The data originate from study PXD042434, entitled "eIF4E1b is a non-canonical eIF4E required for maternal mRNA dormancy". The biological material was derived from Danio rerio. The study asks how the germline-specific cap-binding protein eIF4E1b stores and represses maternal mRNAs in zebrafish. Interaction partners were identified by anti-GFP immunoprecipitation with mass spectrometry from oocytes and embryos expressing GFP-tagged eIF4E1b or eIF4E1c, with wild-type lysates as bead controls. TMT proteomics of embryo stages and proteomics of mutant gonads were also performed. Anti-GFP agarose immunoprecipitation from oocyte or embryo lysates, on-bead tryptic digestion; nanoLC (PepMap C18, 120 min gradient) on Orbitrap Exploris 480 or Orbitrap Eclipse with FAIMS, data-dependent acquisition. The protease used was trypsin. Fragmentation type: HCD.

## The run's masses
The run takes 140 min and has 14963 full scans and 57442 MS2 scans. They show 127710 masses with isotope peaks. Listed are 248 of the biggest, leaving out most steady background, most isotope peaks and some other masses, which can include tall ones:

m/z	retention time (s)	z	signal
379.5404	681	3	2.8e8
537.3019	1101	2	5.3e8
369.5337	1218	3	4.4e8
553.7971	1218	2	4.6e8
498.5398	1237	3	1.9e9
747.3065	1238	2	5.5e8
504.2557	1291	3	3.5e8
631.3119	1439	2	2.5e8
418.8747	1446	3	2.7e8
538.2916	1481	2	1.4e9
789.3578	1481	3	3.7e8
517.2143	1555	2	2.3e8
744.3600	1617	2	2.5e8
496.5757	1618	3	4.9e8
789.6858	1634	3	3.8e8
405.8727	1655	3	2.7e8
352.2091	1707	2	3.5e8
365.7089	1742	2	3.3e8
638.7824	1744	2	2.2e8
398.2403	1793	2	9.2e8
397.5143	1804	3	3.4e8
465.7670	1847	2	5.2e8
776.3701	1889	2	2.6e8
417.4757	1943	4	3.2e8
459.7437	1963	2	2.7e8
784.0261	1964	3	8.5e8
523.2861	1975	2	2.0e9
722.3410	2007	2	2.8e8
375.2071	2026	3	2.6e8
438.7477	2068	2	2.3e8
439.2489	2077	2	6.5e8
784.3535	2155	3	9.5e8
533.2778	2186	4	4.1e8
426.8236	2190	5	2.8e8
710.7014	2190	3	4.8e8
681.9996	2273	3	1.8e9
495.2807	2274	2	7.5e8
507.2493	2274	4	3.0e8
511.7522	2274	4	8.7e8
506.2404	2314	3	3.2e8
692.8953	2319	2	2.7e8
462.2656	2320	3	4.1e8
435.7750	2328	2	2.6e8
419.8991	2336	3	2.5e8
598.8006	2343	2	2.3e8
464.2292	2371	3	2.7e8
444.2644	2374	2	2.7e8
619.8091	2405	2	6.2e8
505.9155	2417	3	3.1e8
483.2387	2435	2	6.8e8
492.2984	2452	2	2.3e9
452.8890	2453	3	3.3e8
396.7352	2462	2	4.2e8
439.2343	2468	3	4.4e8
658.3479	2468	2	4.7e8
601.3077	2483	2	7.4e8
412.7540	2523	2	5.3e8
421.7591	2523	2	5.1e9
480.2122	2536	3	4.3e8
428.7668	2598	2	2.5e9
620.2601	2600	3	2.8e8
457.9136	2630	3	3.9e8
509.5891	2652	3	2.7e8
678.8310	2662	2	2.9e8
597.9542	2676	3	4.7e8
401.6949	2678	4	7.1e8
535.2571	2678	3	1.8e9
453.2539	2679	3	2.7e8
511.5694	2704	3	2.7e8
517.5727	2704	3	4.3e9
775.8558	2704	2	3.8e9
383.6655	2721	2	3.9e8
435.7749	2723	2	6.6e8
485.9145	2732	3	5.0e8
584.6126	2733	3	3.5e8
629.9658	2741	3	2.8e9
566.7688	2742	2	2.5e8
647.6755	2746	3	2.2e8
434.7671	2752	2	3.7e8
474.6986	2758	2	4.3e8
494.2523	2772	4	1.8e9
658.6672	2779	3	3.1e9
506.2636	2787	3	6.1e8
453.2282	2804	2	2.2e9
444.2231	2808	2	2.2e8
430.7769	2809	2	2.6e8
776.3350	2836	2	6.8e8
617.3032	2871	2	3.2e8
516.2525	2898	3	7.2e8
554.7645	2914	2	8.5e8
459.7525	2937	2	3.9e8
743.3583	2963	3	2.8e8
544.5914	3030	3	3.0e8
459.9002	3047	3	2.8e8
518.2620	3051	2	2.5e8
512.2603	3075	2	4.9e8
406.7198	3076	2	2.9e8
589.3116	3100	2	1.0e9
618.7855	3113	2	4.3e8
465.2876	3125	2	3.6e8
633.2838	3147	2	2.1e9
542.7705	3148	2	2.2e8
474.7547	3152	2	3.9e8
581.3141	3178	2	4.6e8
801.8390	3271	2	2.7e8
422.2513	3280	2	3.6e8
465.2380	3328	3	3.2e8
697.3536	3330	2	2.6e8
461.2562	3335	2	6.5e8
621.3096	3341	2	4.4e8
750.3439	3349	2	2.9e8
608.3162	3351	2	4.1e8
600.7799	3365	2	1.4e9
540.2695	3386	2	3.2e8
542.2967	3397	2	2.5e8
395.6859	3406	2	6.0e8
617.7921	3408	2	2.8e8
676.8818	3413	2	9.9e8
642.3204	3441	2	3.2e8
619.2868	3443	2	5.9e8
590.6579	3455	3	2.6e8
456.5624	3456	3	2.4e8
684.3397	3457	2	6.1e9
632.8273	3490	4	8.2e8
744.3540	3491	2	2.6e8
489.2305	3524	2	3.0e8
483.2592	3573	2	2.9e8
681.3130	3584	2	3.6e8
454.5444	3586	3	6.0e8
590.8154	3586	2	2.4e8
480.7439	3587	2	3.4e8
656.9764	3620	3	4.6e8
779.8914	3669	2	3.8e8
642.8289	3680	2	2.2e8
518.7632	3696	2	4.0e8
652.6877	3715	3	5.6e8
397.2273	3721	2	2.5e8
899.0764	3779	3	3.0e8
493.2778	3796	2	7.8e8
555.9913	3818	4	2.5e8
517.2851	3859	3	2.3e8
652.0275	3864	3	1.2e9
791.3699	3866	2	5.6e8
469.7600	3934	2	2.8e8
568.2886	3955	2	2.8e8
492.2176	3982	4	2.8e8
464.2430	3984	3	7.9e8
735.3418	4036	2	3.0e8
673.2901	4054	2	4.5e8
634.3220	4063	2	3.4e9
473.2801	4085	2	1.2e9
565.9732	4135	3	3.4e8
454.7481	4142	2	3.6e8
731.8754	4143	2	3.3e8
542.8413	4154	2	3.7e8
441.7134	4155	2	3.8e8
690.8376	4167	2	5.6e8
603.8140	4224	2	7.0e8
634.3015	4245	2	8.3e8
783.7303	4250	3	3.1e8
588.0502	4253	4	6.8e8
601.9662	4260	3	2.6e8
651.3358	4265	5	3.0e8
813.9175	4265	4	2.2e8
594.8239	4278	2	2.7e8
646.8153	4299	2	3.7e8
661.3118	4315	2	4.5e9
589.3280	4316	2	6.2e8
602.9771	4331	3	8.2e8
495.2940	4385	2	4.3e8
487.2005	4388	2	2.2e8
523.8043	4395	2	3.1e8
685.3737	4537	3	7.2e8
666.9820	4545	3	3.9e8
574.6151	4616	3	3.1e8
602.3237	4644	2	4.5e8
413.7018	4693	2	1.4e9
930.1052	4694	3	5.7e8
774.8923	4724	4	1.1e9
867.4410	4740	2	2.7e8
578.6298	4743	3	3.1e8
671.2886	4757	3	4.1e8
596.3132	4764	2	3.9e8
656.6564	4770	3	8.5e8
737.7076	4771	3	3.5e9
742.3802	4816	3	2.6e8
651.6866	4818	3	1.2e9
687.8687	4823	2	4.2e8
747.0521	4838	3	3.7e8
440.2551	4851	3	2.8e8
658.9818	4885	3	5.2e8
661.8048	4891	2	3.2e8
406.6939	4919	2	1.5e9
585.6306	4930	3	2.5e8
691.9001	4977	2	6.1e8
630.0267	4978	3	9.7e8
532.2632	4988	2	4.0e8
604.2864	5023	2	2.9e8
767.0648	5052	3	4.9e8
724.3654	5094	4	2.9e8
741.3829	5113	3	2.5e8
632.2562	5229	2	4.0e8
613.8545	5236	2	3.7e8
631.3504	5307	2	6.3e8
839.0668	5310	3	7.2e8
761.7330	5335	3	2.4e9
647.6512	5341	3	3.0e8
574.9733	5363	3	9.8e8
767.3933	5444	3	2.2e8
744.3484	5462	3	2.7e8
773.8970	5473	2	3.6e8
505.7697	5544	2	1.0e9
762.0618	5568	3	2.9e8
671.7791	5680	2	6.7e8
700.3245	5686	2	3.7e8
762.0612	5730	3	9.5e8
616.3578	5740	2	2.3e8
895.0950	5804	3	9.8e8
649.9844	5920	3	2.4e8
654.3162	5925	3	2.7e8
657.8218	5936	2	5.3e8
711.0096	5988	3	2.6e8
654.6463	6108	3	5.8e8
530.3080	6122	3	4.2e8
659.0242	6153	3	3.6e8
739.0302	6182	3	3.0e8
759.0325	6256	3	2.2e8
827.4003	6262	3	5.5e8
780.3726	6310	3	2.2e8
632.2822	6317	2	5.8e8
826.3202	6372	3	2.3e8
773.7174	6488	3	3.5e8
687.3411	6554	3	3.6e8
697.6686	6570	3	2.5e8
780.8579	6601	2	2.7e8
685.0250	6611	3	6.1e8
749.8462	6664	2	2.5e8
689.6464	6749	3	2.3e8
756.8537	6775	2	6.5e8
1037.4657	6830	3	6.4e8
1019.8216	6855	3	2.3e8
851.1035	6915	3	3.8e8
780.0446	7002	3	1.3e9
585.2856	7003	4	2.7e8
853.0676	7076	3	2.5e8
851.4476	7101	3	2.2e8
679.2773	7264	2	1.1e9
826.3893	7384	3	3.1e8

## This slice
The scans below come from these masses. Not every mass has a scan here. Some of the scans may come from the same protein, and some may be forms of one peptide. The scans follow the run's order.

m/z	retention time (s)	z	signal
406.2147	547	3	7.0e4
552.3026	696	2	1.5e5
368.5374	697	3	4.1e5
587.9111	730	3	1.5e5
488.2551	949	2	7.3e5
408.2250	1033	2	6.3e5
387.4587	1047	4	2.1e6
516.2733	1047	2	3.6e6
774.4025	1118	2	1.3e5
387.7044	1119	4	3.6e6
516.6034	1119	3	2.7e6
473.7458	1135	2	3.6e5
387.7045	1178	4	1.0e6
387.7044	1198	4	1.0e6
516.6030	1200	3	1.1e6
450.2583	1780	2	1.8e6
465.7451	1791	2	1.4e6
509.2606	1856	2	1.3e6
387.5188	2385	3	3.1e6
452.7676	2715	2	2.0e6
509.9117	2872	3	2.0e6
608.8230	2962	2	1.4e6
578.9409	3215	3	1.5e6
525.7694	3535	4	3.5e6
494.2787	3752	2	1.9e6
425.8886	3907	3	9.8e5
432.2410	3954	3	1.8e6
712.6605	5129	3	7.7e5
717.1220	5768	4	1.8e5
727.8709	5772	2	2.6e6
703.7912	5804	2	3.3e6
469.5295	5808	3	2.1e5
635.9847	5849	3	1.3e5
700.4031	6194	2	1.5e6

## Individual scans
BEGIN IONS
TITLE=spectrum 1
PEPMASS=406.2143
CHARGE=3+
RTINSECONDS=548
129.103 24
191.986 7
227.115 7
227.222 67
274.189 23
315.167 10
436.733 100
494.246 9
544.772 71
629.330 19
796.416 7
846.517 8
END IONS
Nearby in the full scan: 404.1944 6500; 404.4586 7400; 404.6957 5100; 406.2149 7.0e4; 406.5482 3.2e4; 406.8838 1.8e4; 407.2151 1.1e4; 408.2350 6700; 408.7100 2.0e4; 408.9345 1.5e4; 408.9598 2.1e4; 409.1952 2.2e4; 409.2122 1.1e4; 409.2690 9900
Fragment ions: y2 274.19; y5^2 315.17; y7^2 436.73; y8^2 494.25; y9^2 544.77; y5 629.33
Plausible peptides: {"KTDSRPEEVR": "near certain"}
Source protein: Serine/arginine repetitive matrix 2 (srrm2, F1QLP6)

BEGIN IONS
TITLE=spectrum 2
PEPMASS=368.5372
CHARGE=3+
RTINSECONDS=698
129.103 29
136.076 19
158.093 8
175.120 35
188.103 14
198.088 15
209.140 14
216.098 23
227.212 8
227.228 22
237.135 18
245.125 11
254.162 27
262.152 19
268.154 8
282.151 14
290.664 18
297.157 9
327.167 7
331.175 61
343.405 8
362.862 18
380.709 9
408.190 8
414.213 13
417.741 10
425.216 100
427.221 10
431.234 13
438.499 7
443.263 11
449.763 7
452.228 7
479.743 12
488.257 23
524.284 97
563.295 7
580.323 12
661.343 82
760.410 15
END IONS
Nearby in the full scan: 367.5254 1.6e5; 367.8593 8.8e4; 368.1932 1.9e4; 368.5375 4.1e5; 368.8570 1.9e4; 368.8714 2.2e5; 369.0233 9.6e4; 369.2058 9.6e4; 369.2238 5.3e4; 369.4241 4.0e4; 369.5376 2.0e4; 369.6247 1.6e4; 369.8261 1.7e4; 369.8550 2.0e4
Fragment ions: imm(Y) 136.08; y1-NH3 158.09; y1 175.12; int NT-CO 188.10; int NT-H2O 198.09; int VH-CO 209.14; int NT 216.10; int VH 237.14; y2-NH3 245.13; y2 262.15; b5-NH3^2 282.15; b5^2 290.66; b3-NH3 327.17; y5^2 331.18; precursor-NH3^3 362.86; y6^2 380.71; y3-NH3 408.19; y3 425.22; y7^2 431.23; b4 443.26; int NTVH 452.23; y8-NH3^2 479.74; y8^2 488.26; y4 524.28; b5-NH3 563.30; b5 580.32; y5 661.34; y6 760.41
Plausible peptides: {"KNTVHVYSR": "near certain"}
Source protein: Catalase (cat, Q9PT92)

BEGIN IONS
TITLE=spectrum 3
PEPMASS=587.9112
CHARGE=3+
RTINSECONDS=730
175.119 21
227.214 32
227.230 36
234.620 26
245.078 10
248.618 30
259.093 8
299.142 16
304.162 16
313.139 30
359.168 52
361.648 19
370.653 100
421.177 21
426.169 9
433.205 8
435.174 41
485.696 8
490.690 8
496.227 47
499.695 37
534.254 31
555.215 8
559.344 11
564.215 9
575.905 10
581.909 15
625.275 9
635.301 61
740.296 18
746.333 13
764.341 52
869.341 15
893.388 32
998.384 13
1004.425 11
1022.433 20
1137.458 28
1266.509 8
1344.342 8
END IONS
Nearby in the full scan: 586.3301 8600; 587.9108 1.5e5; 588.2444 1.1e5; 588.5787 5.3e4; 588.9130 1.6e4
Fragment ions: y1 175.12; int ED 245.08; b4^2 248.62; int EE 259.09; y2 304.16; b5^2 313.14; b3 359.17; b6-H2O^2 361.65; b6^2 370.65; b7-H2O^2 426.17; y3 433.21; b7^2 435.17; b8-H2O^2 490.69; b4 496.23; b8^2 499.70; y4 534.25; b9-H2O^2 555.22; b9^2 564.22; precursor-H2O^3 581.91; b5 625.28; y5 635.30; b6 740.30; y6-H2O 746.33; y6 764.34; b7 869.34; y7 893.39; b8 998.38; y8-H2O 1004.43; y8 1022.43; y9 1137.46; y10 1266.51
Plausible peptides: {"RSDHEDEEETTEER": "near certain"}
Source protein: Uncharacterized protein acin1a isoform X1 (acin1a, A0A8M2BIJ9)

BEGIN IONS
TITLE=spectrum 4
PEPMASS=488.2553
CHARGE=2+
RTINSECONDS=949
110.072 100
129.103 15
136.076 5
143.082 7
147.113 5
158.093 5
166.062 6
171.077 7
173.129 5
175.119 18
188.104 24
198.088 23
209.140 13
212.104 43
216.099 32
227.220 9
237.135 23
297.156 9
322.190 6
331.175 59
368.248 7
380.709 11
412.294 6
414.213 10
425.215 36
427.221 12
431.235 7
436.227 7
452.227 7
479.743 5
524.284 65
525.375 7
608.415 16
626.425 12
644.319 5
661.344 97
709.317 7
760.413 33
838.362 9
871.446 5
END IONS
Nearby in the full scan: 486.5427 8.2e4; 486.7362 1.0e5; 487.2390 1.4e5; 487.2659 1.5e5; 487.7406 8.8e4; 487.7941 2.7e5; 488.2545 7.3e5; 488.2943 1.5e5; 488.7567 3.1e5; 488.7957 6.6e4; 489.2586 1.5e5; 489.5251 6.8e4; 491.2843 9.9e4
Compared with scan 2, the neutral mass is about 128.09 Da lighter. Shared peaks include that scan's y1, y3, y4, y5, y5^2, y6, y6^2 and y7^2. Shifted by that mass: scan 2's b5 to 452.23 (b4 here).
Fragment ions: imm(H) 110.07; imm(Y) 136.08; y1-NH3 158.09; y1 175.12; a2 188.10; b2-H2O 198.09; int VH-CO 209.14; b2 216.10; int VH 237.14; b3-H2O 297.16; y5^2 331.18; y6^2 380.71; y3 425.22; y7^2 431.24; b4 452.23; precursor-NH3^2 479.74; y4 524.28; y5-NH3 644.32; y5 661.34; y6 760.41
Plausible peptides: {"NTVHVYSR": "near certain"}
Source protein: Catalase (cat, Q9PT92)

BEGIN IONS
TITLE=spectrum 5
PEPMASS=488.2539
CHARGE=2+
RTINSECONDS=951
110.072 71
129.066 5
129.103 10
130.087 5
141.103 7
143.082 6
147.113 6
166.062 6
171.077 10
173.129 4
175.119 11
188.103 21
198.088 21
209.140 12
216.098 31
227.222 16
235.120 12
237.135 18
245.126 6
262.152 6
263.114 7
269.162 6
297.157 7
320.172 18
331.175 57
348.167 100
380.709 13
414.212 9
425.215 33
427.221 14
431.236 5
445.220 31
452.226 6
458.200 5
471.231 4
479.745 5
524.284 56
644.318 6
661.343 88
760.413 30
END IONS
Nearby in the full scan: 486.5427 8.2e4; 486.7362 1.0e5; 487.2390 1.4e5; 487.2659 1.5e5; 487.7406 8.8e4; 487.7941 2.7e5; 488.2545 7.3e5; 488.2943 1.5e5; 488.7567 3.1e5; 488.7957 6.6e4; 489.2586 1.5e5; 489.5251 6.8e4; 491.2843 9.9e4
Same precursor as scan 4 and at about the same time. Recurring here: scan 4's y1, y3, y4, y5, y5^2, y6, y6^2 and y7^2.
Fragment ions: imm(H) 110.07; y1 175.12; a2 188.10; b2-H2O 198.09; int VH-CO 209.14; b2 216.10; int VH 237.14; y2-NH3 245.13; y2 262.15; b3-H2O 297.16; y5^2 331.18; y6^2 380.71; y3 425.22; y7^2 431.24; b4 452.23; precursor-NH3^2 479.75; y4 524.28; y5-NH3 644.32; y5 661.34; y6 760.41
Plausible peptides: {"NTVHVYSR": "near certain"}
Source protein: Catalase (cat, Q9PT92)

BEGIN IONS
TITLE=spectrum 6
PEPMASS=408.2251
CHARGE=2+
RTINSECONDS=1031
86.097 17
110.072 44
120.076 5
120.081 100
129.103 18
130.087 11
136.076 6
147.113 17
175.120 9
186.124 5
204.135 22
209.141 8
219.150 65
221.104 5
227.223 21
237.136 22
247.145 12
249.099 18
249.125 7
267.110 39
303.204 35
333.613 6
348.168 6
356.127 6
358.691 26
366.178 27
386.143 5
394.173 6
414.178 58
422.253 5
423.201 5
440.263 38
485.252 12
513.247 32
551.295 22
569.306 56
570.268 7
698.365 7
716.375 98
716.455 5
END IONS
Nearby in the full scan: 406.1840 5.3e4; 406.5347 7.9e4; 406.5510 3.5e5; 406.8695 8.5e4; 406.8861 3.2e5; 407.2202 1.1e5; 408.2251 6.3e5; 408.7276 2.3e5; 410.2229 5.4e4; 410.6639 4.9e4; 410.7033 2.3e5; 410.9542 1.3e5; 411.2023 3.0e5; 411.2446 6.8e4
Fragment ions: imm(H) 110.07; imm(F) 120.08; y1-H2O 129.10; y1-NH3 130.09; y1 147.11; y2-H2O 186.12; y2 204.14; int HV-CO 209.14; a2 219.15; int HV 237.14; b2 247.15; int EH-H2O 249.10; int EH 267.11; y3 303.20; int EHV-H2O 348.17; y6^2 358.69; int EHV 366.18; int FEH 414.18; y4-H2O 422.25; int EHVG 423.20; y4 440.26; a4 485.25; b4 513.25; y5-H2O 551.30; y5 569.31; y6-H2O 698.37; y6 716.38
Plausible peptides: {"VFEHVGK": "near certain"}
Source protein: Catalase (cat, Q9PT92)

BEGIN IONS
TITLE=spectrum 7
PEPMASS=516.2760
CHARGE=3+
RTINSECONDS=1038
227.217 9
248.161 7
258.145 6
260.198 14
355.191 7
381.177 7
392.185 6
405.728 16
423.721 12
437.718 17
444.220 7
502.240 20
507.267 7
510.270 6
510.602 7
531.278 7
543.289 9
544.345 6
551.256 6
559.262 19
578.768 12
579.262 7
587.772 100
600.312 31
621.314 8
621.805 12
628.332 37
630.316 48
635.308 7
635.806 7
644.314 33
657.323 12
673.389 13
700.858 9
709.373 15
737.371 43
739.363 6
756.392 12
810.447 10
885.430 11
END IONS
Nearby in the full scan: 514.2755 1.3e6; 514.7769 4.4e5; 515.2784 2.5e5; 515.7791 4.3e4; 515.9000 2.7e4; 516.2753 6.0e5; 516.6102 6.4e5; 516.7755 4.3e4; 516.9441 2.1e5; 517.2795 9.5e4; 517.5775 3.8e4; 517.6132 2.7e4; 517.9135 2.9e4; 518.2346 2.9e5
Fragment ions: y2 260.20; y7^2 405.73; b8^2 437.72; b4 444.22; b9^2 502.24; precursor-H2O^3 510.27; precursor-NH3^3 510.60; b5 543.29; y5 544.35; b10^2 559.26; b11-H2O^2 578.77; b11-NH3^2 579.26; b11^2 587.77; b6 600.31; b12-H2O^2 635.31; b12-NH3^2 635.81; b12^2 644.31; y6 673.39; b13^2 700.86; a7 709.37; b7 737.37; y7 810.45
Plausible peptides: {"RDTAVGHHENGLLK": "near certain"}
Source protein: Translocating chain-associated membrane protein (tram2, Q802X7)

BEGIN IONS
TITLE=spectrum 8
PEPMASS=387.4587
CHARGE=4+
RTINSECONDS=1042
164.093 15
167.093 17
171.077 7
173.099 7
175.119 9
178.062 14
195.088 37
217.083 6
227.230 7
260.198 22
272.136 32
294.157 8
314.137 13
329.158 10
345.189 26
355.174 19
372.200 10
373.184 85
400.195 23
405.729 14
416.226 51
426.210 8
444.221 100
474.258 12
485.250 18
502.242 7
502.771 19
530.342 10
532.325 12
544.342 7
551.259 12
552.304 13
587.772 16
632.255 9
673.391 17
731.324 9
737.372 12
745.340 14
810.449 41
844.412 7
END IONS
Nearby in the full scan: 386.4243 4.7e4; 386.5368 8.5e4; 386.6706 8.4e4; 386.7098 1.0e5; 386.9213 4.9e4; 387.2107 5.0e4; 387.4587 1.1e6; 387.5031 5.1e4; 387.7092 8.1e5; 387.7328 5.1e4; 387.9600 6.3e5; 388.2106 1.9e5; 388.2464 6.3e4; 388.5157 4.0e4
Same neutral mass as scan 7, in a different charge state and at about the same time. Shared peaks include scan 7's b7, b9^2, b11^2, y2, y5, y6, y7 and y7^2.
Fragment ions: int GH-CO 167.09; int GH 195.09; int DT 217.08; y2 260.20; b2 272.14; int VGH 294.16; a3 345.19; b3-H2O 355.17; b3 373.18; y7^2 405.73; a4 416.23; b4-H2O 426.21; b4 444.22; y8^2 474.26; b9^2 502.24; y9^2 502.77; y5 544.34; y10^2 552.30; b11^2 587.77; y6 673.39; b7 737.37; y7 810.45
Plausible peptides: {"RDTAVGHHENGLLK": "near certain"}
Source protein: Translocating chain-associated membrane protein (tram2, Q802X7)

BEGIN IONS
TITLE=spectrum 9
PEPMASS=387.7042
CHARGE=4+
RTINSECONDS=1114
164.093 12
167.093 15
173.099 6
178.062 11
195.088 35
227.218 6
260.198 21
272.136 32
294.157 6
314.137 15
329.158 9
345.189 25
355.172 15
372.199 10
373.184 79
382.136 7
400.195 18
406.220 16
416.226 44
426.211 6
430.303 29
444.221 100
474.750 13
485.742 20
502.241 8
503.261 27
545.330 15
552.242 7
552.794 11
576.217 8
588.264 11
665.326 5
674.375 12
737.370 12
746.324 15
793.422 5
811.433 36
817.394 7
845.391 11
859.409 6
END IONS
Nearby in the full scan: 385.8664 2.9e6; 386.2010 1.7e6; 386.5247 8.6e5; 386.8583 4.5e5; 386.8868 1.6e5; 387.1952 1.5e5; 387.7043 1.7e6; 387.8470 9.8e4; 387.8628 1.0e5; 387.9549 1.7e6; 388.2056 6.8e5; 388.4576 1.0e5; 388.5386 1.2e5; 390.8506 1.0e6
Relative to scan 7, this peptide measures about 0.98 Da heavier. Recurring here: scan 7's b4, b7, b9^2 and y2. Shifted by that mass, divided by the ion's charge: that scan's b11^2 to 588.26, y5 to 545.33, y6 to 674.38, y7 to 811.43, y7^2 to 406.22.
Fragment ions: int GH-CO 167.09; int GH 195.09; y2 260.20; b2 272.14; int VGH 294.16; a3 345.19; b3-H2O 355.17; b3 373.18; int HEN[Deamidated] 382.14; y7^2 406.22; a4 416.23; b4-H2O 426.21; y4 430.30; b4 444.22; y8^2 474.75; b9^2 502.24; y9^2 503.26; y5 545.33; y10^2 552.79; b11^2 588.26; y6 674.38; b7 737.37; y7-H2O 793.42; y7 811.43
Plausible peptides: {"RDTAVGHHEN[Deamidated]GLLK": "near certain"}
Source protein: Translocating chain-associated membrane protein (tram2, Q802X7)

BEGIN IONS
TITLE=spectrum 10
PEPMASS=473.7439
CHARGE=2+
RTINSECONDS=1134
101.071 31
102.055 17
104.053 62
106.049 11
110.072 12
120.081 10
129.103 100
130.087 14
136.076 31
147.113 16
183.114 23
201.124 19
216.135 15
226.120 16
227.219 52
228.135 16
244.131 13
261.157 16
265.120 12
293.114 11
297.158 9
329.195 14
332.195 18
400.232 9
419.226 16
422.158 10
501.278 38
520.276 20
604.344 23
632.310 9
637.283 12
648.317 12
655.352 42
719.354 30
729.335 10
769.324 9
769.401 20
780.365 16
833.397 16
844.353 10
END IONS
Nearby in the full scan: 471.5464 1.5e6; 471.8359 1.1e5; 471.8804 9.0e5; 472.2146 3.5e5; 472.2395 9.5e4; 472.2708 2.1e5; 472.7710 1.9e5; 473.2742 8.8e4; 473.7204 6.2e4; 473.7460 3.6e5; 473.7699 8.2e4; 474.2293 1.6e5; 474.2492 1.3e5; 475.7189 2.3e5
Fragment ions: imm(M) 104.05; int AGP 226.12; b2 228.14; y3 329.20; y4 400.23; y5 501.28; y6 648.32; y7-CH4SO 655.35; y7 719.35; y8-CH4SO 769.40; y8 833.40
Plausible peptides: {"LNAM[Oxidation]TAGPR": "near certain"}
Source protein: Catalase (cat, Q9PT92)
Probable second peptide in the scan: SKYEEMQTSANK, 3+, precursor 472.55. Ions: y1 147.11; b2 216.14; y2 261.16; y3 332.20; y4 419.23; y5 520.28; b5 637.28

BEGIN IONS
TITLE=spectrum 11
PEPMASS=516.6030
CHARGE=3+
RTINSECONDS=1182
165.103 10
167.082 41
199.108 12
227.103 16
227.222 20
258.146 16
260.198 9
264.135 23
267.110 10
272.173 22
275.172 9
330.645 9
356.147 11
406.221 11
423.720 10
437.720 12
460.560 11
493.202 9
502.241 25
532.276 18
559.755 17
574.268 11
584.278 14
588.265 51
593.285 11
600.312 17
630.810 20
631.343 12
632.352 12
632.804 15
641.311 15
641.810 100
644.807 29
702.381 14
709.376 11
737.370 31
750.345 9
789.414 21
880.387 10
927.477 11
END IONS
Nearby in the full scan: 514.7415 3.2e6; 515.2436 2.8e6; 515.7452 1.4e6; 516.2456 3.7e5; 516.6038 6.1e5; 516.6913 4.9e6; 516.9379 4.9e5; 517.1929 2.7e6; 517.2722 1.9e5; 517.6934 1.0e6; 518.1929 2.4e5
The same neutral mass as scan 9, in a different charge state. Shared peaks include scan 9's b7, b9^2, b11^2, y2 and y7^2.
Fragment ions: y2 260.20; y7^2 406.22; b8^2 437.72; b9^2 502.24; b10^2 559.76; b11^2 588.27; b6 600.31; b12^2 644.81; a7 709.38; b7 737.37
Plausible peptides: {"RDTAVGHHEN[Deamidated]GLLK": "near certain"}
Source protein: Translocating chain-associated membrane protein (tram2, Q802X7)

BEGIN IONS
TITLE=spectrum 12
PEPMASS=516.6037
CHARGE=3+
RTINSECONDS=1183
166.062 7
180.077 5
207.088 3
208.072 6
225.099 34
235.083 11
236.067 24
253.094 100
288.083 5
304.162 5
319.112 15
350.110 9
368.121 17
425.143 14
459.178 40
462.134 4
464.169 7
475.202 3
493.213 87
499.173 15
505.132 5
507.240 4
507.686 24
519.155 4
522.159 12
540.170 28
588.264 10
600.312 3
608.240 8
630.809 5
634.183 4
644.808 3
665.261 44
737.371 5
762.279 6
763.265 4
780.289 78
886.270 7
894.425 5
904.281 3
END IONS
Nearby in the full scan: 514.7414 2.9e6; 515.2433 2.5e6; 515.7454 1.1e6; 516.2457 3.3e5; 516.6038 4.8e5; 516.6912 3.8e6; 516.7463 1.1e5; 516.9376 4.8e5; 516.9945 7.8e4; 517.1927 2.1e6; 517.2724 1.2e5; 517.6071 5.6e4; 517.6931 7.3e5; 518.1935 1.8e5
Fragment ions: b11^2 588.26; b6 600.31; b12^2 644.81; b7 737.37
Plausible peptides: {"RDTAVGHHEN[Deamidated]GLLK": "long shot"}
Source protein: Translocating chain-associated membrane protein (tram2, Q802X7), if the peptide is right

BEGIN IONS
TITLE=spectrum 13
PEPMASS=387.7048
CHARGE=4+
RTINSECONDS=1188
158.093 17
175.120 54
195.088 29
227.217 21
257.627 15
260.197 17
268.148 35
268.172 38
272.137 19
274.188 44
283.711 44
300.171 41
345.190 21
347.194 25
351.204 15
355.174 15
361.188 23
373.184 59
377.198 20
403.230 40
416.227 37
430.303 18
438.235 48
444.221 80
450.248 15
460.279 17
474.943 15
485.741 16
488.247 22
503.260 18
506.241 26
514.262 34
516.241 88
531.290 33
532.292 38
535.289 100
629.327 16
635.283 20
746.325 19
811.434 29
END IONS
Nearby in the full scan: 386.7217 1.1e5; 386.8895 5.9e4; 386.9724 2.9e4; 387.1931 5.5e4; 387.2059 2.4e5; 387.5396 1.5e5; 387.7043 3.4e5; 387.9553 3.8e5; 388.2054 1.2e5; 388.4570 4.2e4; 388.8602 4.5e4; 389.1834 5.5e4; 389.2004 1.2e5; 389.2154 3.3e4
The same precursor as scan 9. Shared peaks include that scan's b2, b3, b4, y2, y4, y7 and y9^2.
Fragment ions: y2 260.20; b2 272.14; a3 345.19; b3-H2O 355.17; b3 373.18; a4 416.23; y4 430.30; b4 444.22; y9^2 503.26; y7 811.43
Plausible peptides: {"RDTAVGHHEN[Deamidated]GLLK": "very likely"}
Source protein: Translocating chain-associated membrane protein (tram2, Q802X7)

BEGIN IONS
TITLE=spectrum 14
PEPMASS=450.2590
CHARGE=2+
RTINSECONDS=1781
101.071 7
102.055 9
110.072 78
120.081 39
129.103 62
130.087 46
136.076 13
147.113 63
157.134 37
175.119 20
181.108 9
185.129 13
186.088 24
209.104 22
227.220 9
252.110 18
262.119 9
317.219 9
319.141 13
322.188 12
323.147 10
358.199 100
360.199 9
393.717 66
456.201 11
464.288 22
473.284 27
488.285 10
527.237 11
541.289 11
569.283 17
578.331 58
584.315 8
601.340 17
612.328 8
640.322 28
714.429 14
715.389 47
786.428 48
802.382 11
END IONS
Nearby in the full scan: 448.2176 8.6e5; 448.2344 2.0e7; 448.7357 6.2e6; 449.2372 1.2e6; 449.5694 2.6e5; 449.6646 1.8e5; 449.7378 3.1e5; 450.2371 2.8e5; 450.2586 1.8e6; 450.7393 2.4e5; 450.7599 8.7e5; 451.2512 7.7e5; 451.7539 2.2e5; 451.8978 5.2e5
Fragment ions: imm(H) 110.07; imm(F) 120.08; y1-H2O 129.10; y1-NH3 130.09; y1 147.11; a2 157.13; int AH-CO 181.11; b2 185.13; int AH 209.10; int HN 252.11; int NF 262.12; y3 317.22; int NFG 319.14; b3 322.19; int AHN 323.15; y6^2 358.20; y7^2 393.72; int HNFG 456.20; y4 464.29; y5 578.33; a6 612.33; b6 640.32; y6 715.39; y7 786.43
Plausible peptides: {"IAHNFGLK": "near certain"}
Source protein: Adenylate kinase 4, mitochondrial (ak4, Q6NUY0)

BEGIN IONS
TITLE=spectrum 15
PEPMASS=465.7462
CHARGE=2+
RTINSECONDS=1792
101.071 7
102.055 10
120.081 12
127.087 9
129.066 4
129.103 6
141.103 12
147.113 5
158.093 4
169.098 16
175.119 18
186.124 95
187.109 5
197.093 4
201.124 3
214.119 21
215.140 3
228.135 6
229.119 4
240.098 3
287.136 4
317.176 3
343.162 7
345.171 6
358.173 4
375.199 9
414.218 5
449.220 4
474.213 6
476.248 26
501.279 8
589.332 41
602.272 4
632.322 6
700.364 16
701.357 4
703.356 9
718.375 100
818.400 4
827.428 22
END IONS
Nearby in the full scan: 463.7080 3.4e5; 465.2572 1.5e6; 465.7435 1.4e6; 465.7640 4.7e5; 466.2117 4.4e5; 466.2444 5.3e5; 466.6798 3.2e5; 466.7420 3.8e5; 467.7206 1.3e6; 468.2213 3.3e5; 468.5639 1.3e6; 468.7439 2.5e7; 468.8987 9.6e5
Relative to scan 10, the neutral mass is about 16.00 Da lighter. Recurring here: scan 10's b2 and y5. Moved by the same mass: scan 10's y6 to 632.32, y7 to 703.36.
Fragment ions: y1-NH3 158.09; y1 175.12; b2 228.14; y5 501.28; y6 632.32; y7 703.36
Plausible peptides: {"LNAMTAGPR": "very likely"}
Source protein: Catalase (cat, Q9PT92)

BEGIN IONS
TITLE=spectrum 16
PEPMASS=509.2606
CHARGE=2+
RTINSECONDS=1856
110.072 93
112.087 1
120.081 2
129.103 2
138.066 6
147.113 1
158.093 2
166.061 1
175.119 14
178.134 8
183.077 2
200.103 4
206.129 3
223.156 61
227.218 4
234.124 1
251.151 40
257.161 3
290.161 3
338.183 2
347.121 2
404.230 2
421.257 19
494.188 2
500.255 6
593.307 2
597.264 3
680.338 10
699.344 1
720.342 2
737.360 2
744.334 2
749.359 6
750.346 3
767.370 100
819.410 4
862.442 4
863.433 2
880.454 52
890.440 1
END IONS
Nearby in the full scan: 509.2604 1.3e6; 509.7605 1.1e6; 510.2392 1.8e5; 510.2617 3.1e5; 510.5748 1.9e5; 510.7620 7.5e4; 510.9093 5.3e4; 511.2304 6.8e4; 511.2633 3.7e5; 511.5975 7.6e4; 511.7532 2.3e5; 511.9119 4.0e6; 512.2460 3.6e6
Fragment ions: imm(H) 110.07; imm(R-NH3) 112.09; imm(F) 120.08; y1-NH3 158.09; y1 175.12; a2 223.16; b2 251.15; y2-NH3 257.16; b3 338.18; int SSGD 347.12; y3-NH3 404.23; y3 421.26; precursor-H2O^2 500.26; y5 593.31; b6 597.26; y6 680.34; b7 744.33; y7-H2O 749.36; y7-NH3 750.35; y7 767.37; y8-H2O 862.44; y8-NH3 863.43; y8 880.45
Plausible peptides: {"HLSSGDFVR": "near certain"}
Source protein: Adenylate kinase 4, mitochondrial (ak4, Q6NUY0)

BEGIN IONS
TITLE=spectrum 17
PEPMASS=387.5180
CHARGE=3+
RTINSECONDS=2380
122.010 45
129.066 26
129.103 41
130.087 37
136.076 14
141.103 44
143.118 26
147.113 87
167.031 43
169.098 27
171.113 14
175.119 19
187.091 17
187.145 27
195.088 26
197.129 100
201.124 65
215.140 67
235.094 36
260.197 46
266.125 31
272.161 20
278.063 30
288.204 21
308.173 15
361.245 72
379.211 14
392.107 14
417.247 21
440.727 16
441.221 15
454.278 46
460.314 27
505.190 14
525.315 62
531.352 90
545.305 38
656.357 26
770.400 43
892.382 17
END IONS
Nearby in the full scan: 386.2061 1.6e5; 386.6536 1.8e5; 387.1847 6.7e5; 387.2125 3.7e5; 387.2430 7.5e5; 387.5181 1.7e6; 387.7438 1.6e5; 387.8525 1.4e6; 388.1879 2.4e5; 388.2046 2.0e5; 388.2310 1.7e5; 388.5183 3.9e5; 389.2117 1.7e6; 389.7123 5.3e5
Fragment ions: y1-H2O 129.10; y1-NH3 130.09; y1 147.11; a2 235.09; y2 260.20; int AGH 266.13; int GHL 308.17; int AGHL 379.21; int C[+45.9877]QN 392.11; y8-NH3^2 441.22; y4 454.28; b4 505.19; y5 525.32; y6 656.36; y7 770.40
Plausible peptides: {"LC[+45.9877]QNMAGHLK": "very likely"}
Source protein: Catalase (cat, Q9PT92)

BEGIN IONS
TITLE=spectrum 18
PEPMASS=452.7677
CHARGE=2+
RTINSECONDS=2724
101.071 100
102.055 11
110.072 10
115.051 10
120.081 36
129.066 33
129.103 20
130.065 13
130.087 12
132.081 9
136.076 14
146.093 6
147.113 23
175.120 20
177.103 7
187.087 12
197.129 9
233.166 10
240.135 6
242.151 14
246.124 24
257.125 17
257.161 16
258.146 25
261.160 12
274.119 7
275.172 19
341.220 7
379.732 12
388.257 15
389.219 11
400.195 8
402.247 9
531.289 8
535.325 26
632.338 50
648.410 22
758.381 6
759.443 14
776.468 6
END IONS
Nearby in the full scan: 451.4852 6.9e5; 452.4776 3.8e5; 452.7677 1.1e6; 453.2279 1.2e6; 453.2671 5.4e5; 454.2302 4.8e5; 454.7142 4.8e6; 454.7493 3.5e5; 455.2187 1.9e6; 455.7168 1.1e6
Fragment ions: a2 101.07; imm(F) 120.08; b2 129.07; y1-H2O 129.10; y1-NH3 130.09; y1 147.11; int LF-CO 233.17; int QL 242.15; b3 257.13; y2-H2O 257.16; y2-NH3 258.15; int LF 261.16; y2 275.17; y3 388.26; int QLF 389.22; y4 535.33; y5 648.41; y6-NH3 759.44; y6 776.47
Plausible peptides: {"GAQLFIQK": "near certain"}
Source protein: Catalase (cat, Q9PT92)

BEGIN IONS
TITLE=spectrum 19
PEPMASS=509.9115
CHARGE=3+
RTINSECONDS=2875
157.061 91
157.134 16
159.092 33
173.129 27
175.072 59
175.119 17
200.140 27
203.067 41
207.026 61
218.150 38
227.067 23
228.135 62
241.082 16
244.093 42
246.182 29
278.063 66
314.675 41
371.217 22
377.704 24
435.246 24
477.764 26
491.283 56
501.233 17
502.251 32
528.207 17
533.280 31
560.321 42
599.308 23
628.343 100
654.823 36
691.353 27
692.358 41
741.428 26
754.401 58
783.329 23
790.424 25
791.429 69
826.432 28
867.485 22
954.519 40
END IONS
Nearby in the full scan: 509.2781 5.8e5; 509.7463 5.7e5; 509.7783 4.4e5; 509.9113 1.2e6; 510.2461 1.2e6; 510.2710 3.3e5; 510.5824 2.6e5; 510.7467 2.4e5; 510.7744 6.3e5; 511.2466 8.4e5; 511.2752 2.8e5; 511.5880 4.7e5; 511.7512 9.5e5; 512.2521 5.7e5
Fragment ions: imm(W) 159.09; a2 175.07; b2 203.07; y2 246.18; y6^2 377.70; y8^2 477.76; y9-NH3^2 533.28; y4 560.32; y10^2 599.31; y11-NH3^2 654.82; y6 754.40; y7 867.49; y8 954.52
Plausible peptides: {"SDQDQSLGHWQVK": "near certain"}
Source protein: Lamin A (lmna, B3DKC5)

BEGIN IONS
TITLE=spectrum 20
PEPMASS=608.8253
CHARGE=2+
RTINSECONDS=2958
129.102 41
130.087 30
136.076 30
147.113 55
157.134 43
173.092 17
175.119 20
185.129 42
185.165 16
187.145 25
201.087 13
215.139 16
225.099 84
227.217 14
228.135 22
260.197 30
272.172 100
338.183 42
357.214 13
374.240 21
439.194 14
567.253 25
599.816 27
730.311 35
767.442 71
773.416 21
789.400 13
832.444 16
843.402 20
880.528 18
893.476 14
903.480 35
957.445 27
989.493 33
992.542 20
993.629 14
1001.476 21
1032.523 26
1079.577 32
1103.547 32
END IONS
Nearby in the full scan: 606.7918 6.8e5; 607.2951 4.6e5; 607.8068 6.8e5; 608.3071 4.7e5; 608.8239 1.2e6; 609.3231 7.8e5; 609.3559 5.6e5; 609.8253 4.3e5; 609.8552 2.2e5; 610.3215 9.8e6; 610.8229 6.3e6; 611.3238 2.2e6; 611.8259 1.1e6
Fragment ions: y1-H2O 129.10; y1-NH3 130.09; y1 147.11; y2 260.20; precursor-H2O^2 599.82; y7 789.40; b10 957.45
Plausible peptides: {"VSAGLESESPLK": "likely", "AEITDAEGLGLK": "long shot"}
Source protein: Protein deacetylase HDAC6 (hdac6, F8W4B7), if the peptide is right

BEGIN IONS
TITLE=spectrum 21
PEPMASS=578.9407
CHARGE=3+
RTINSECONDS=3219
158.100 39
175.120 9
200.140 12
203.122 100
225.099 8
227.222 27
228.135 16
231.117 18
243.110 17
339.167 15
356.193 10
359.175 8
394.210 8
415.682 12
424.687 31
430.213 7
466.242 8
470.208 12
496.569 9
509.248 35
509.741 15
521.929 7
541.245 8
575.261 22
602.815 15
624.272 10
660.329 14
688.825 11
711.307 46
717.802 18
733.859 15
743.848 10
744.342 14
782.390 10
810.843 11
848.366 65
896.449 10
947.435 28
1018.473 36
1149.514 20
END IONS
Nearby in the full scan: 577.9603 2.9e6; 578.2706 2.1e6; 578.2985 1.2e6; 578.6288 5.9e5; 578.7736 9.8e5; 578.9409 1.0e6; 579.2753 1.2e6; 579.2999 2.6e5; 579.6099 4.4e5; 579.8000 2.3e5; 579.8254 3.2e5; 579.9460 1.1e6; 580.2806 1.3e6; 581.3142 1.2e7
Fragment ions: y1 175.12; int VQ-CO 200.14; a2 203.12; int HS 225.10; int VQ 228.14; b2 231.12; int QN 243.11; int QNL 356.19; b3 359.18; y7-H2O^2 415.68; y7^2 424.69; int NLMA 430.21; y4 509.25; y9^2 509.74; y10^2 575.26; y5 624.27; y12^2 688.83; y6 711.31; y13-H2O^2 743.85; y13-NH3^2 744.34; y7 848.37; y8 947.44; y9 1018.47; y10 1149.51
Plausible peptides: {"MVQNLMAVHSDYGNR": "near certain"}
Source protein: Catalase (cat, Q9PT92)

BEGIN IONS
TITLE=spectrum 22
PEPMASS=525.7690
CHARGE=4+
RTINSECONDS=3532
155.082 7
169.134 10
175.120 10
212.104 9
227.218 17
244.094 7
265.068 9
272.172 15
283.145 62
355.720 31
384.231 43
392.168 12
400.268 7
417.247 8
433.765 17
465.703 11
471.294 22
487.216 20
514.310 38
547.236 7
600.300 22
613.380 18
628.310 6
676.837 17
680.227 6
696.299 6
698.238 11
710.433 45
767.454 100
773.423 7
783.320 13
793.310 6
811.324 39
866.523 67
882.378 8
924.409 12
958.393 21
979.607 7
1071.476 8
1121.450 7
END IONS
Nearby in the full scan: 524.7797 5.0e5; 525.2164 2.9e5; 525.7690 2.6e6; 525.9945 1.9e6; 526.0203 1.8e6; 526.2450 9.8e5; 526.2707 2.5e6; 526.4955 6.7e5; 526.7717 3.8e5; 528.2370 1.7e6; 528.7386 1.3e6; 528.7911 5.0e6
Fragment ions: none made
Plausible peptides: none found

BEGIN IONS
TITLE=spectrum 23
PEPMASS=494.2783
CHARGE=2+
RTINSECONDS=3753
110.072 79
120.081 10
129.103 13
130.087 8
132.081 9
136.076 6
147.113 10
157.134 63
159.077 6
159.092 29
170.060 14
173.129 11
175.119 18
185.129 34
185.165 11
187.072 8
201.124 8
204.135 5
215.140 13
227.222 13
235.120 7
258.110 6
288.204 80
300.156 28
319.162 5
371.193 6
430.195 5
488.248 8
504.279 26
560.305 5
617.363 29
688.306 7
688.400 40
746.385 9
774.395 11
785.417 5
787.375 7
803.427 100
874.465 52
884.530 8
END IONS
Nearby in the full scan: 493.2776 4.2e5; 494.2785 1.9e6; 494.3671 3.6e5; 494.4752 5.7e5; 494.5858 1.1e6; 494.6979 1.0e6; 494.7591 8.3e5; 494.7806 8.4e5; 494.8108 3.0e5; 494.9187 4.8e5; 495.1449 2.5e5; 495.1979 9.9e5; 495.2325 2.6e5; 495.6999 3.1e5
Fragment ions: a2 157.13; int AD-CO 159.08; y1 175.12; b2 185.13; int AD 187.07; int LT 215.14; int ADA 258.11; y2 288.20; b3 300.16; b4 371.19; y4 504.28; y5 617.36; y6 688.40; y7-H2O 785.42; y7 803.43; y8 874.47
Plausible peptides: {"LADALTDLR": "near certain"}
Source protein: Lamin A (lmna, B3DKC5)

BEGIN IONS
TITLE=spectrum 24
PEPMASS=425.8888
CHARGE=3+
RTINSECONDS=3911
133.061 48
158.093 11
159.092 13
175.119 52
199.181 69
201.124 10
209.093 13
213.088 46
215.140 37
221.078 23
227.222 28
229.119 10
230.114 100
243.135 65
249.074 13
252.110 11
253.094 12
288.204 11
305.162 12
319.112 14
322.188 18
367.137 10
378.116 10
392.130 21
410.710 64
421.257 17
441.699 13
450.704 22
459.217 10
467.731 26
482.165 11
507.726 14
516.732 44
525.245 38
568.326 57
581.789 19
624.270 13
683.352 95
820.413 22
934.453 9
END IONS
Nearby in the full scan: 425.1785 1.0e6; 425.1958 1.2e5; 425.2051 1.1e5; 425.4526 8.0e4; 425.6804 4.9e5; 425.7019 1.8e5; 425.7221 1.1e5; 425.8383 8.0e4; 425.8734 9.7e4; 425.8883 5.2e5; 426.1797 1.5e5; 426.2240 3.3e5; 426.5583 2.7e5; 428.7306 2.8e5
Fragment ions: y1-NH3 158.09; y1 175.12; a2 199.18; int ID-CO 201.12; int ID 229.12; int NH 252.11; int HD 253.09; y2-NH3 305.16; y2 322.19; int DNH 367.14; y6^2 410.71; y3 421.26; y7-NH3^2 459.22; y7^2 467.73; int DNHD 482.17; y8-NH3^2 516.73; y8^2 525.25; y4 568.33; y9^2 581.79; y5 683.35; y6 820.41; y7 934.45
Plausible peptides: {"LIDNHDFVFR": "near certain"}
Source protein: CMP-N-acetylneuraminate-beta-galactosamide- alpha-2,3-sialyltransferase 2 isoform X1 (LOC100334439, A0AC58HZU2)

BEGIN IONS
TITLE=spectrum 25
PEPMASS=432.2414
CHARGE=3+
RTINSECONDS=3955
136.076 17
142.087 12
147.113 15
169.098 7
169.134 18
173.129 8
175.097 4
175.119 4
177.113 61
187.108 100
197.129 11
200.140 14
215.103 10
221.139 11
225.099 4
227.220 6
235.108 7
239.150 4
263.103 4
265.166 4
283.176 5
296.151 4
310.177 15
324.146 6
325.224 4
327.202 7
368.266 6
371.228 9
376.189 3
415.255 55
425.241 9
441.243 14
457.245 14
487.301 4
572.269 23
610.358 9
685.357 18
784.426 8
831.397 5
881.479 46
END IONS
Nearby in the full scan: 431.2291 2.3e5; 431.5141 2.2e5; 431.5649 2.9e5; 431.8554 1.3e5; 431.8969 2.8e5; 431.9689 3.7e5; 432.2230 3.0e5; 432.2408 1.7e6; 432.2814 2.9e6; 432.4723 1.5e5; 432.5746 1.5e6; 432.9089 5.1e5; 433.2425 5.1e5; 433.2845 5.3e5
Fragment ions: imm(Y) 136.08; y1 147.11; int PV-CO 169.13; a2 187.11; int PV 197.13; int AK 200.14; b2 215.10; int DF-CO 235.11; int DF 263.10; y2 310.18; int KPV 325.22; int IDF 376.19; int PVID 425.24; y7^2 441.24; y3 457.25; y4 572.27; b6 610.36; y5 685.36; y6 784.43; y7 881.48
Plausible peptides: {"DVAKPVIDFYK": "near certain"}
Source protein: Adenylate kinase 4, mitochondrial (ak4, Q6NUY0)

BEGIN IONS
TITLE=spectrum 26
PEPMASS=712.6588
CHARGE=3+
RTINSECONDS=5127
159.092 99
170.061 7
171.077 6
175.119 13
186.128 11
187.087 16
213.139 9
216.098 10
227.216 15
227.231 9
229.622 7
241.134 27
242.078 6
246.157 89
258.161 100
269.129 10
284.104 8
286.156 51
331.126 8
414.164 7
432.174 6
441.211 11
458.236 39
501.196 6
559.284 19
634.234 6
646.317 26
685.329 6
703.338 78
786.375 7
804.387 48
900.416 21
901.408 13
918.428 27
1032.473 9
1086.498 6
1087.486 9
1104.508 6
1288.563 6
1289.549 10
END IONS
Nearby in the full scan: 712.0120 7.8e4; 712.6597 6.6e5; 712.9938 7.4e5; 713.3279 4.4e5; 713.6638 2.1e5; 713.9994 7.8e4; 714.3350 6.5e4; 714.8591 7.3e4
Fragment ions: imm(W) 159.09; y1 175.12; int NT 216.10; y4^2 229.62; y2 246.16; a2 258.16; b2 286.16; int DSGA 331.13; y4-NH3 441.21; y4 458.24; y5 559.28; y6 646.32; y7-H2O 685.33; y7 703.34; y8-H2O 786.38; y8 804.39; y9-H2O 900.42; y9-NH3 901.41; y9 918.43; b10 1032.47; y10-H2O 1086.50; y10-NH3 1087.49; y10 1104.51; y12-H2O 1288.56; y12-NH3 1289.55
Plausible peptides: {"WVIDSGATSDWNTGSTPDAR": "near certain"}
Source protein: Low molecular weight phosphotyrosine protein phosphatase (acp1, F1QH99)

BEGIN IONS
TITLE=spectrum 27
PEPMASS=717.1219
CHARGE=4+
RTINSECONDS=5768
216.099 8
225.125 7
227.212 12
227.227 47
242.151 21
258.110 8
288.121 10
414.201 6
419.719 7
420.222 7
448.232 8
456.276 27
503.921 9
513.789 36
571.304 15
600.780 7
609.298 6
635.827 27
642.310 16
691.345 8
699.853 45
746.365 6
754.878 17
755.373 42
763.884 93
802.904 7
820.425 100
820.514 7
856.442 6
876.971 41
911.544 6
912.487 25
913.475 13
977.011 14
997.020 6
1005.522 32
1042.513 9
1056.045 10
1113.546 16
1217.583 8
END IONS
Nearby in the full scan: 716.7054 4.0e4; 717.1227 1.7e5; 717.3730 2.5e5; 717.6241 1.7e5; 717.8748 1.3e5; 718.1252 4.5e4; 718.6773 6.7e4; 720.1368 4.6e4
Fragment ions: b2-NH3 225.13; b2 242.15; int QE 258.11; int TGE 288.12; int QGLD 414.20; y8^2 456.28; y9^2 513.79; y10^2 571.30; y11^2 635.83; b6 642.31; y12-NH3^2 691.35; y12^2 699.85; y13-H2O^2 754.88; y13-NH3^2 755.37; y13^2 763.88; y14^2 820.43; b8 856.44; y15^2 876.97; y8 911.54; y16^2 912.49; b9 913.48; y17^2 977.01; y18^2 1005.52; b10 1042.51; y19^2 1056.05; b11 1113.55
Plausible peptides: {"IQGLDDITGEALIQQEDDRPEALVAR": "near certain"}
Source protein: Adenylate kinase 4, mitochondrial (ak4, Q6NUY0)

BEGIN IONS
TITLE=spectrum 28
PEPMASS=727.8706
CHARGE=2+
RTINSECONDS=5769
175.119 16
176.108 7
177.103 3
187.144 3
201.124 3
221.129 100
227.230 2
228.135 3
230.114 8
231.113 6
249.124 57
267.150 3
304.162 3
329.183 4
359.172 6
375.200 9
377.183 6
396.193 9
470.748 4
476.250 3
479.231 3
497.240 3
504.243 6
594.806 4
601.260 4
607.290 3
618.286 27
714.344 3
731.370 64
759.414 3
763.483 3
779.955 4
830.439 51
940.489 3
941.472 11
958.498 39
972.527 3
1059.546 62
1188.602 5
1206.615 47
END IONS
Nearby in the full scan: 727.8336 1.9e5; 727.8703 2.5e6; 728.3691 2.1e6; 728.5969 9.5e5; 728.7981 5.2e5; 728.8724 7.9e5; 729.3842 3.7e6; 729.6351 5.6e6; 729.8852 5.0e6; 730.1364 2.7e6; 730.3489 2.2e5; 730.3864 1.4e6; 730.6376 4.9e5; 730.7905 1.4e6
Fragment ions: y1 175.12; a2 221.13; int QV 228.14; int TQ 230.11; b2-H2O 231.11; b2 249.12; y2 304.16; int TQV 329.18; int FTQ-H2O 359.17; y3 375.20; int FTQ 377.18; b3 396.19; y8-H2O^2 470.75; int FTQV 476.25; b4-H2O 479.23; b4 497.24; y4 504.24; y10-H2O^2 594.81; y5-NH3 601.26; b5-H2O 607.29; y5 618.29; y6-NH3 714.34; y6 731.37; y7 830.44; y8-H2O 940.49; y8-NH3 941.47; y8 958.50; y9 1059.55; y10-H2O 1188.60; y10 1206.62
Plausible peptides: {"TFFTQVLNEAER": "near certain"}
Source protein: Catalase (cat, Q9PT92)

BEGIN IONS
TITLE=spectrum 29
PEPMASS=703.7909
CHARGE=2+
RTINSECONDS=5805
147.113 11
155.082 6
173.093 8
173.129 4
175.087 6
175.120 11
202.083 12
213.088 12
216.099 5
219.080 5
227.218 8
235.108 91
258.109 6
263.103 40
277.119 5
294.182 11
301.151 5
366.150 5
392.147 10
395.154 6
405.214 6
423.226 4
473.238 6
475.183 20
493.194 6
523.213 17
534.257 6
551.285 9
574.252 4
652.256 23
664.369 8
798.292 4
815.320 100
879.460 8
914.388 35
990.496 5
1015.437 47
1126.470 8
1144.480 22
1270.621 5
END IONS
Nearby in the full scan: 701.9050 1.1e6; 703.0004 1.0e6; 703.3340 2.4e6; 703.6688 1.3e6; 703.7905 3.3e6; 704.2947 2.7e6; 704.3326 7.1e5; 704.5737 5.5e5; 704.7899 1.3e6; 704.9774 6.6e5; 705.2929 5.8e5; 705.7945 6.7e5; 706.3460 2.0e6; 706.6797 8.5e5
Fragment ions: y1 175.12; a2 235.11; int EQ 258.11; b2 263.10; int FE 277.12; b3 392.15; y3 395.15; b4-H2O 475.18; b4 493.19; y4 523.21; b5-H2O 574.25; y5 652.26; y6-NH3 798.29; y6 815.32; y7 914.39; y8 1015.44; y9-H2O 1126.47; y9 1144.48
Plausible peptides: {"DFETVYEQC[+45.9877]AR": "very likely"}
Source protein: Low molecular weight phosphotyrosine protein phosphatase (acp1, F1QH99)
Probable second peptide in the scan: ATSNVFAM[Oxidation]FDQSQIQEFK, 3+, precursor 703.00. Ions: y1 147.11; b2 173.09; y2 294.18; y3 423.23; b5 473.24; y4 551.29; y5 664.37; y7 879.46

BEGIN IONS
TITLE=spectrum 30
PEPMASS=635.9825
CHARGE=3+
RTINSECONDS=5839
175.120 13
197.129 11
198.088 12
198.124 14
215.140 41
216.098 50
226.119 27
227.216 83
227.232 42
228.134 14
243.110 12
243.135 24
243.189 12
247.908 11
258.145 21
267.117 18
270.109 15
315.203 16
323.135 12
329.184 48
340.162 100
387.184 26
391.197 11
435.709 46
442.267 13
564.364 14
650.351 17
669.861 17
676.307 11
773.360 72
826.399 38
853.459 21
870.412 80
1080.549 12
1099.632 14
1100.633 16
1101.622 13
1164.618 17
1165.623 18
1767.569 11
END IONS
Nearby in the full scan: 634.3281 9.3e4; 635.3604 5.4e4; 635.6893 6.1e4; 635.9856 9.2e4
Fragment ions: y1 175.12; int DPG 270.11; b4 387.18; y7^2 435.71; y5 676.31; y6 773.36; b9 826.40; y7 870.41; y9 1080.55
Plausible peptides: {"ASLDPGDLGPLPPGWEER": "very likely"}
Source protein: E3 ubiquitin-protein ligase NEDD4-like (nedd4l, A0A8M9PD40)

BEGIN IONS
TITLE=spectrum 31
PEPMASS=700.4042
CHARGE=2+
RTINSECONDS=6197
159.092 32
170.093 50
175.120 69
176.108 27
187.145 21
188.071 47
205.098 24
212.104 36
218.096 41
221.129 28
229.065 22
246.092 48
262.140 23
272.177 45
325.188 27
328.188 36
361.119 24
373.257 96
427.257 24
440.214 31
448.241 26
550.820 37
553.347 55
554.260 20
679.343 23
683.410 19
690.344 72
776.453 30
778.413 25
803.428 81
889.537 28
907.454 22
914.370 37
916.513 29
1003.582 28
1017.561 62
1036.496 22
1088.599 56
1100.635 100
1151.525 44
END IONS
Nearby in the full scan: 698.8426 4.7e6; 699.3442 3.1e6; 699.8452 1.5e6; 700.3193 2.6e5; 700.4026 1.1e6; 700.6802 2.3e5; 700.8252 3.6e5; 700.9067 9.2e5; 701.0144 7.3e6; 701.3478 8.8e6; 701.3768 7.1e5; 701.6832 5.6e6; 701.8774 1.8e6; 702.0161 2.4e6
Fragment ions: imm(W) 159.09; a2 272.18; y10^2 550.82; y7 776.45; y8 889.54; y9 1003.58; y10 1100.64
Plausible peptides: {"IWPNINTLLSTK": "very likely"}
Source protein: Adenylate kinase 4, mitochondrial (ak4, Q6NUY0)
Probable second peptide in the scan: NMDPLNDNVATLLNQSVDK, 3+, precursor 701.01. Ions: b2 246.09; y2 262.14; b3 361.12; y4 448.24; y6 690.34; y7 803.43; b8 914.37; y8 916.51; y9 1017.56; y10 1088.60

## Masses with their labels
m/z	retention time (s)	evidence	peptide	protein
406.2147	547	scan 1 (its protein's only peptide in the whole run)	KTDSRPEEVR	srrm2 (rests on one peptide)
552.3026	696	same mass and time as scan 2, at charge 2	KNTVHVYSR	cat
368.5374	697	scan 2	KNTVHVYSR	cat
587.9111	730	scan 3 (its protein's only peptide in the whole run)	RSDHEDEEETTEER	acin1a (rests on one peptide)
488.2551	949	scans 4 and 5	NTVHVYSR	cat
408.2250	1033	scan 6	VFEHVGK	cat
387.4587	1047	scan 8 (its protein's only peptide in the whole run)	RDTAVGHHENGLLK	tram2 (rests on one peptide)
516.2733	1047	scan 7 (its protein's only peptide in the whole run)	RDTAVGHHENGLLK	tram2 (rests on one peptide)
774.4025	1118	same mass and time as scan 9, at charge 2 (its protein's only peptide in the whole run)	RDTAVGHHEN[Deamidated]GLLK	tram2 (rests on one peptide)
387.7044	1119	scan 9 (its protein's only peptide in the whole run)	RDTAVGHHEN[Deamidated]GLLK	tram2 (rests on one peptide)
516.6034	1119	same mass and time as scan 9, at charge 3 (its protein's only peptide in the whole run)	RDTAVGHHEN[Deamidated]GLLK	tram2 (rests on one peptide)
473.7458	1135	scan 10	LNAM[Oxidation]TAGPR	cat
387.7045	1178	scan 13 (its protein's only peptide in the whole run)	RDTAVGHHEN[Deamidated]GLLK	tram2 (rests on one peptide)
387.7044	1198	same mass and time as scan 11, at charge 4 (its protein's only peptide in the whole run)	RDTAVGHHEN[Deamidated]GLLK	tram2 (rests on one peptide)
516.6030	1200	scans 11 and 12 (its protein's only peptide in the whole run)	RDTAVGHHEN[Deamidated]GLLK	tram2 (rests on one peptide)
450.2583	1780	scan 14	IAHNFGLK	ak4
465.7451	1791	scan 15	LNAMTAGPR	cat
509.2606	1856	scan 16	HLSSGDFVR	ak4
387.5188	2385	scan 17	LC[+45.9877]QNMAGHLK	cat
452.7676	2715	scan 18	GAQLFIQK	cat
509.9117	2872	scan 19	SDQDQSLGHWQVK	lmna
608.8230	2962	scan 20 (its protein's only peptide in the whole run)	VSAGLESESPLK (uncertain)	hdac6, if the peptide is right (rests on one peptide)
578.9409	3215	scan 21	MVQNLMAVHSDYGNR	cat
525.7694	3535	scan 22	unassigned	-
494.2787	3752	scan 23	LADALTDLR	lmna
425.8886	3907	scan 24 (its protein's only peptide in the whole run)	LIDNHDFVFR	CMP-N-acetylneuraminate-beta-galactosamide- alpha-2,3-sialyltransferase 2 isoform X1 (A0AC58HZU2) (rests on one peptide)
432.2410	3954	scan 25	DVAKPVIDFYK	ak4
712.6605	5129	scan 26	WVIDSGATSDWNTGSTPDAR	acp1
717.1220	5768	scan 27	IQGLDDITGEALIQQEDDRPEALVAR	ak4
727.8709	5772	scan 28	TFFTQVLNEAER	cat
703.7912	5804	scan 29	DFETVYEQC[+45.9877]AR	acp1
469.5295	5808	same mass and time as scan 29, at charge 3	DFETVYEQC[+45.9877]AR	acp1
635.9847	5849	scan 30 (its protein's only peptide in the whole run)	ASLDPGDLGPLPPGWEER	nedd4l (rests on one peptide)
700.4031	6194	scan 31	IWPNINTLLSTK	ak4

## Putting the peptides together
- Scans 2, 4, 5, 6, 10, 15, 17, 18, 21 and 28: 8 peptides of Catalase (cat, Q9PT92). These scans cover residues 39-47, 99-105, 445-456, 459-476, 478-492 and 506-514 of its 526 residues.
- Scans 14, 16, 25, 27 and 31: 5 peptides of Adenylate kinase 4, mitochondrial (ak4, Q6NUY0). These scans cover residues 24-40, 144-169, 175-185 and 201-212 of its 226 residues.
- Scans 19 and 23: 2 peptides of Lamin A (lmna, B3DKC5). These scans cover residues 238-246 and 476-488 of its 659 residues.
- Scans 26 and 29: 2 peptides of Low molecular weight phosphotyrosine protein phosphatase (acp1, F1QH99). These scans cover residues 40-59 and 138-148 of its 158 residues.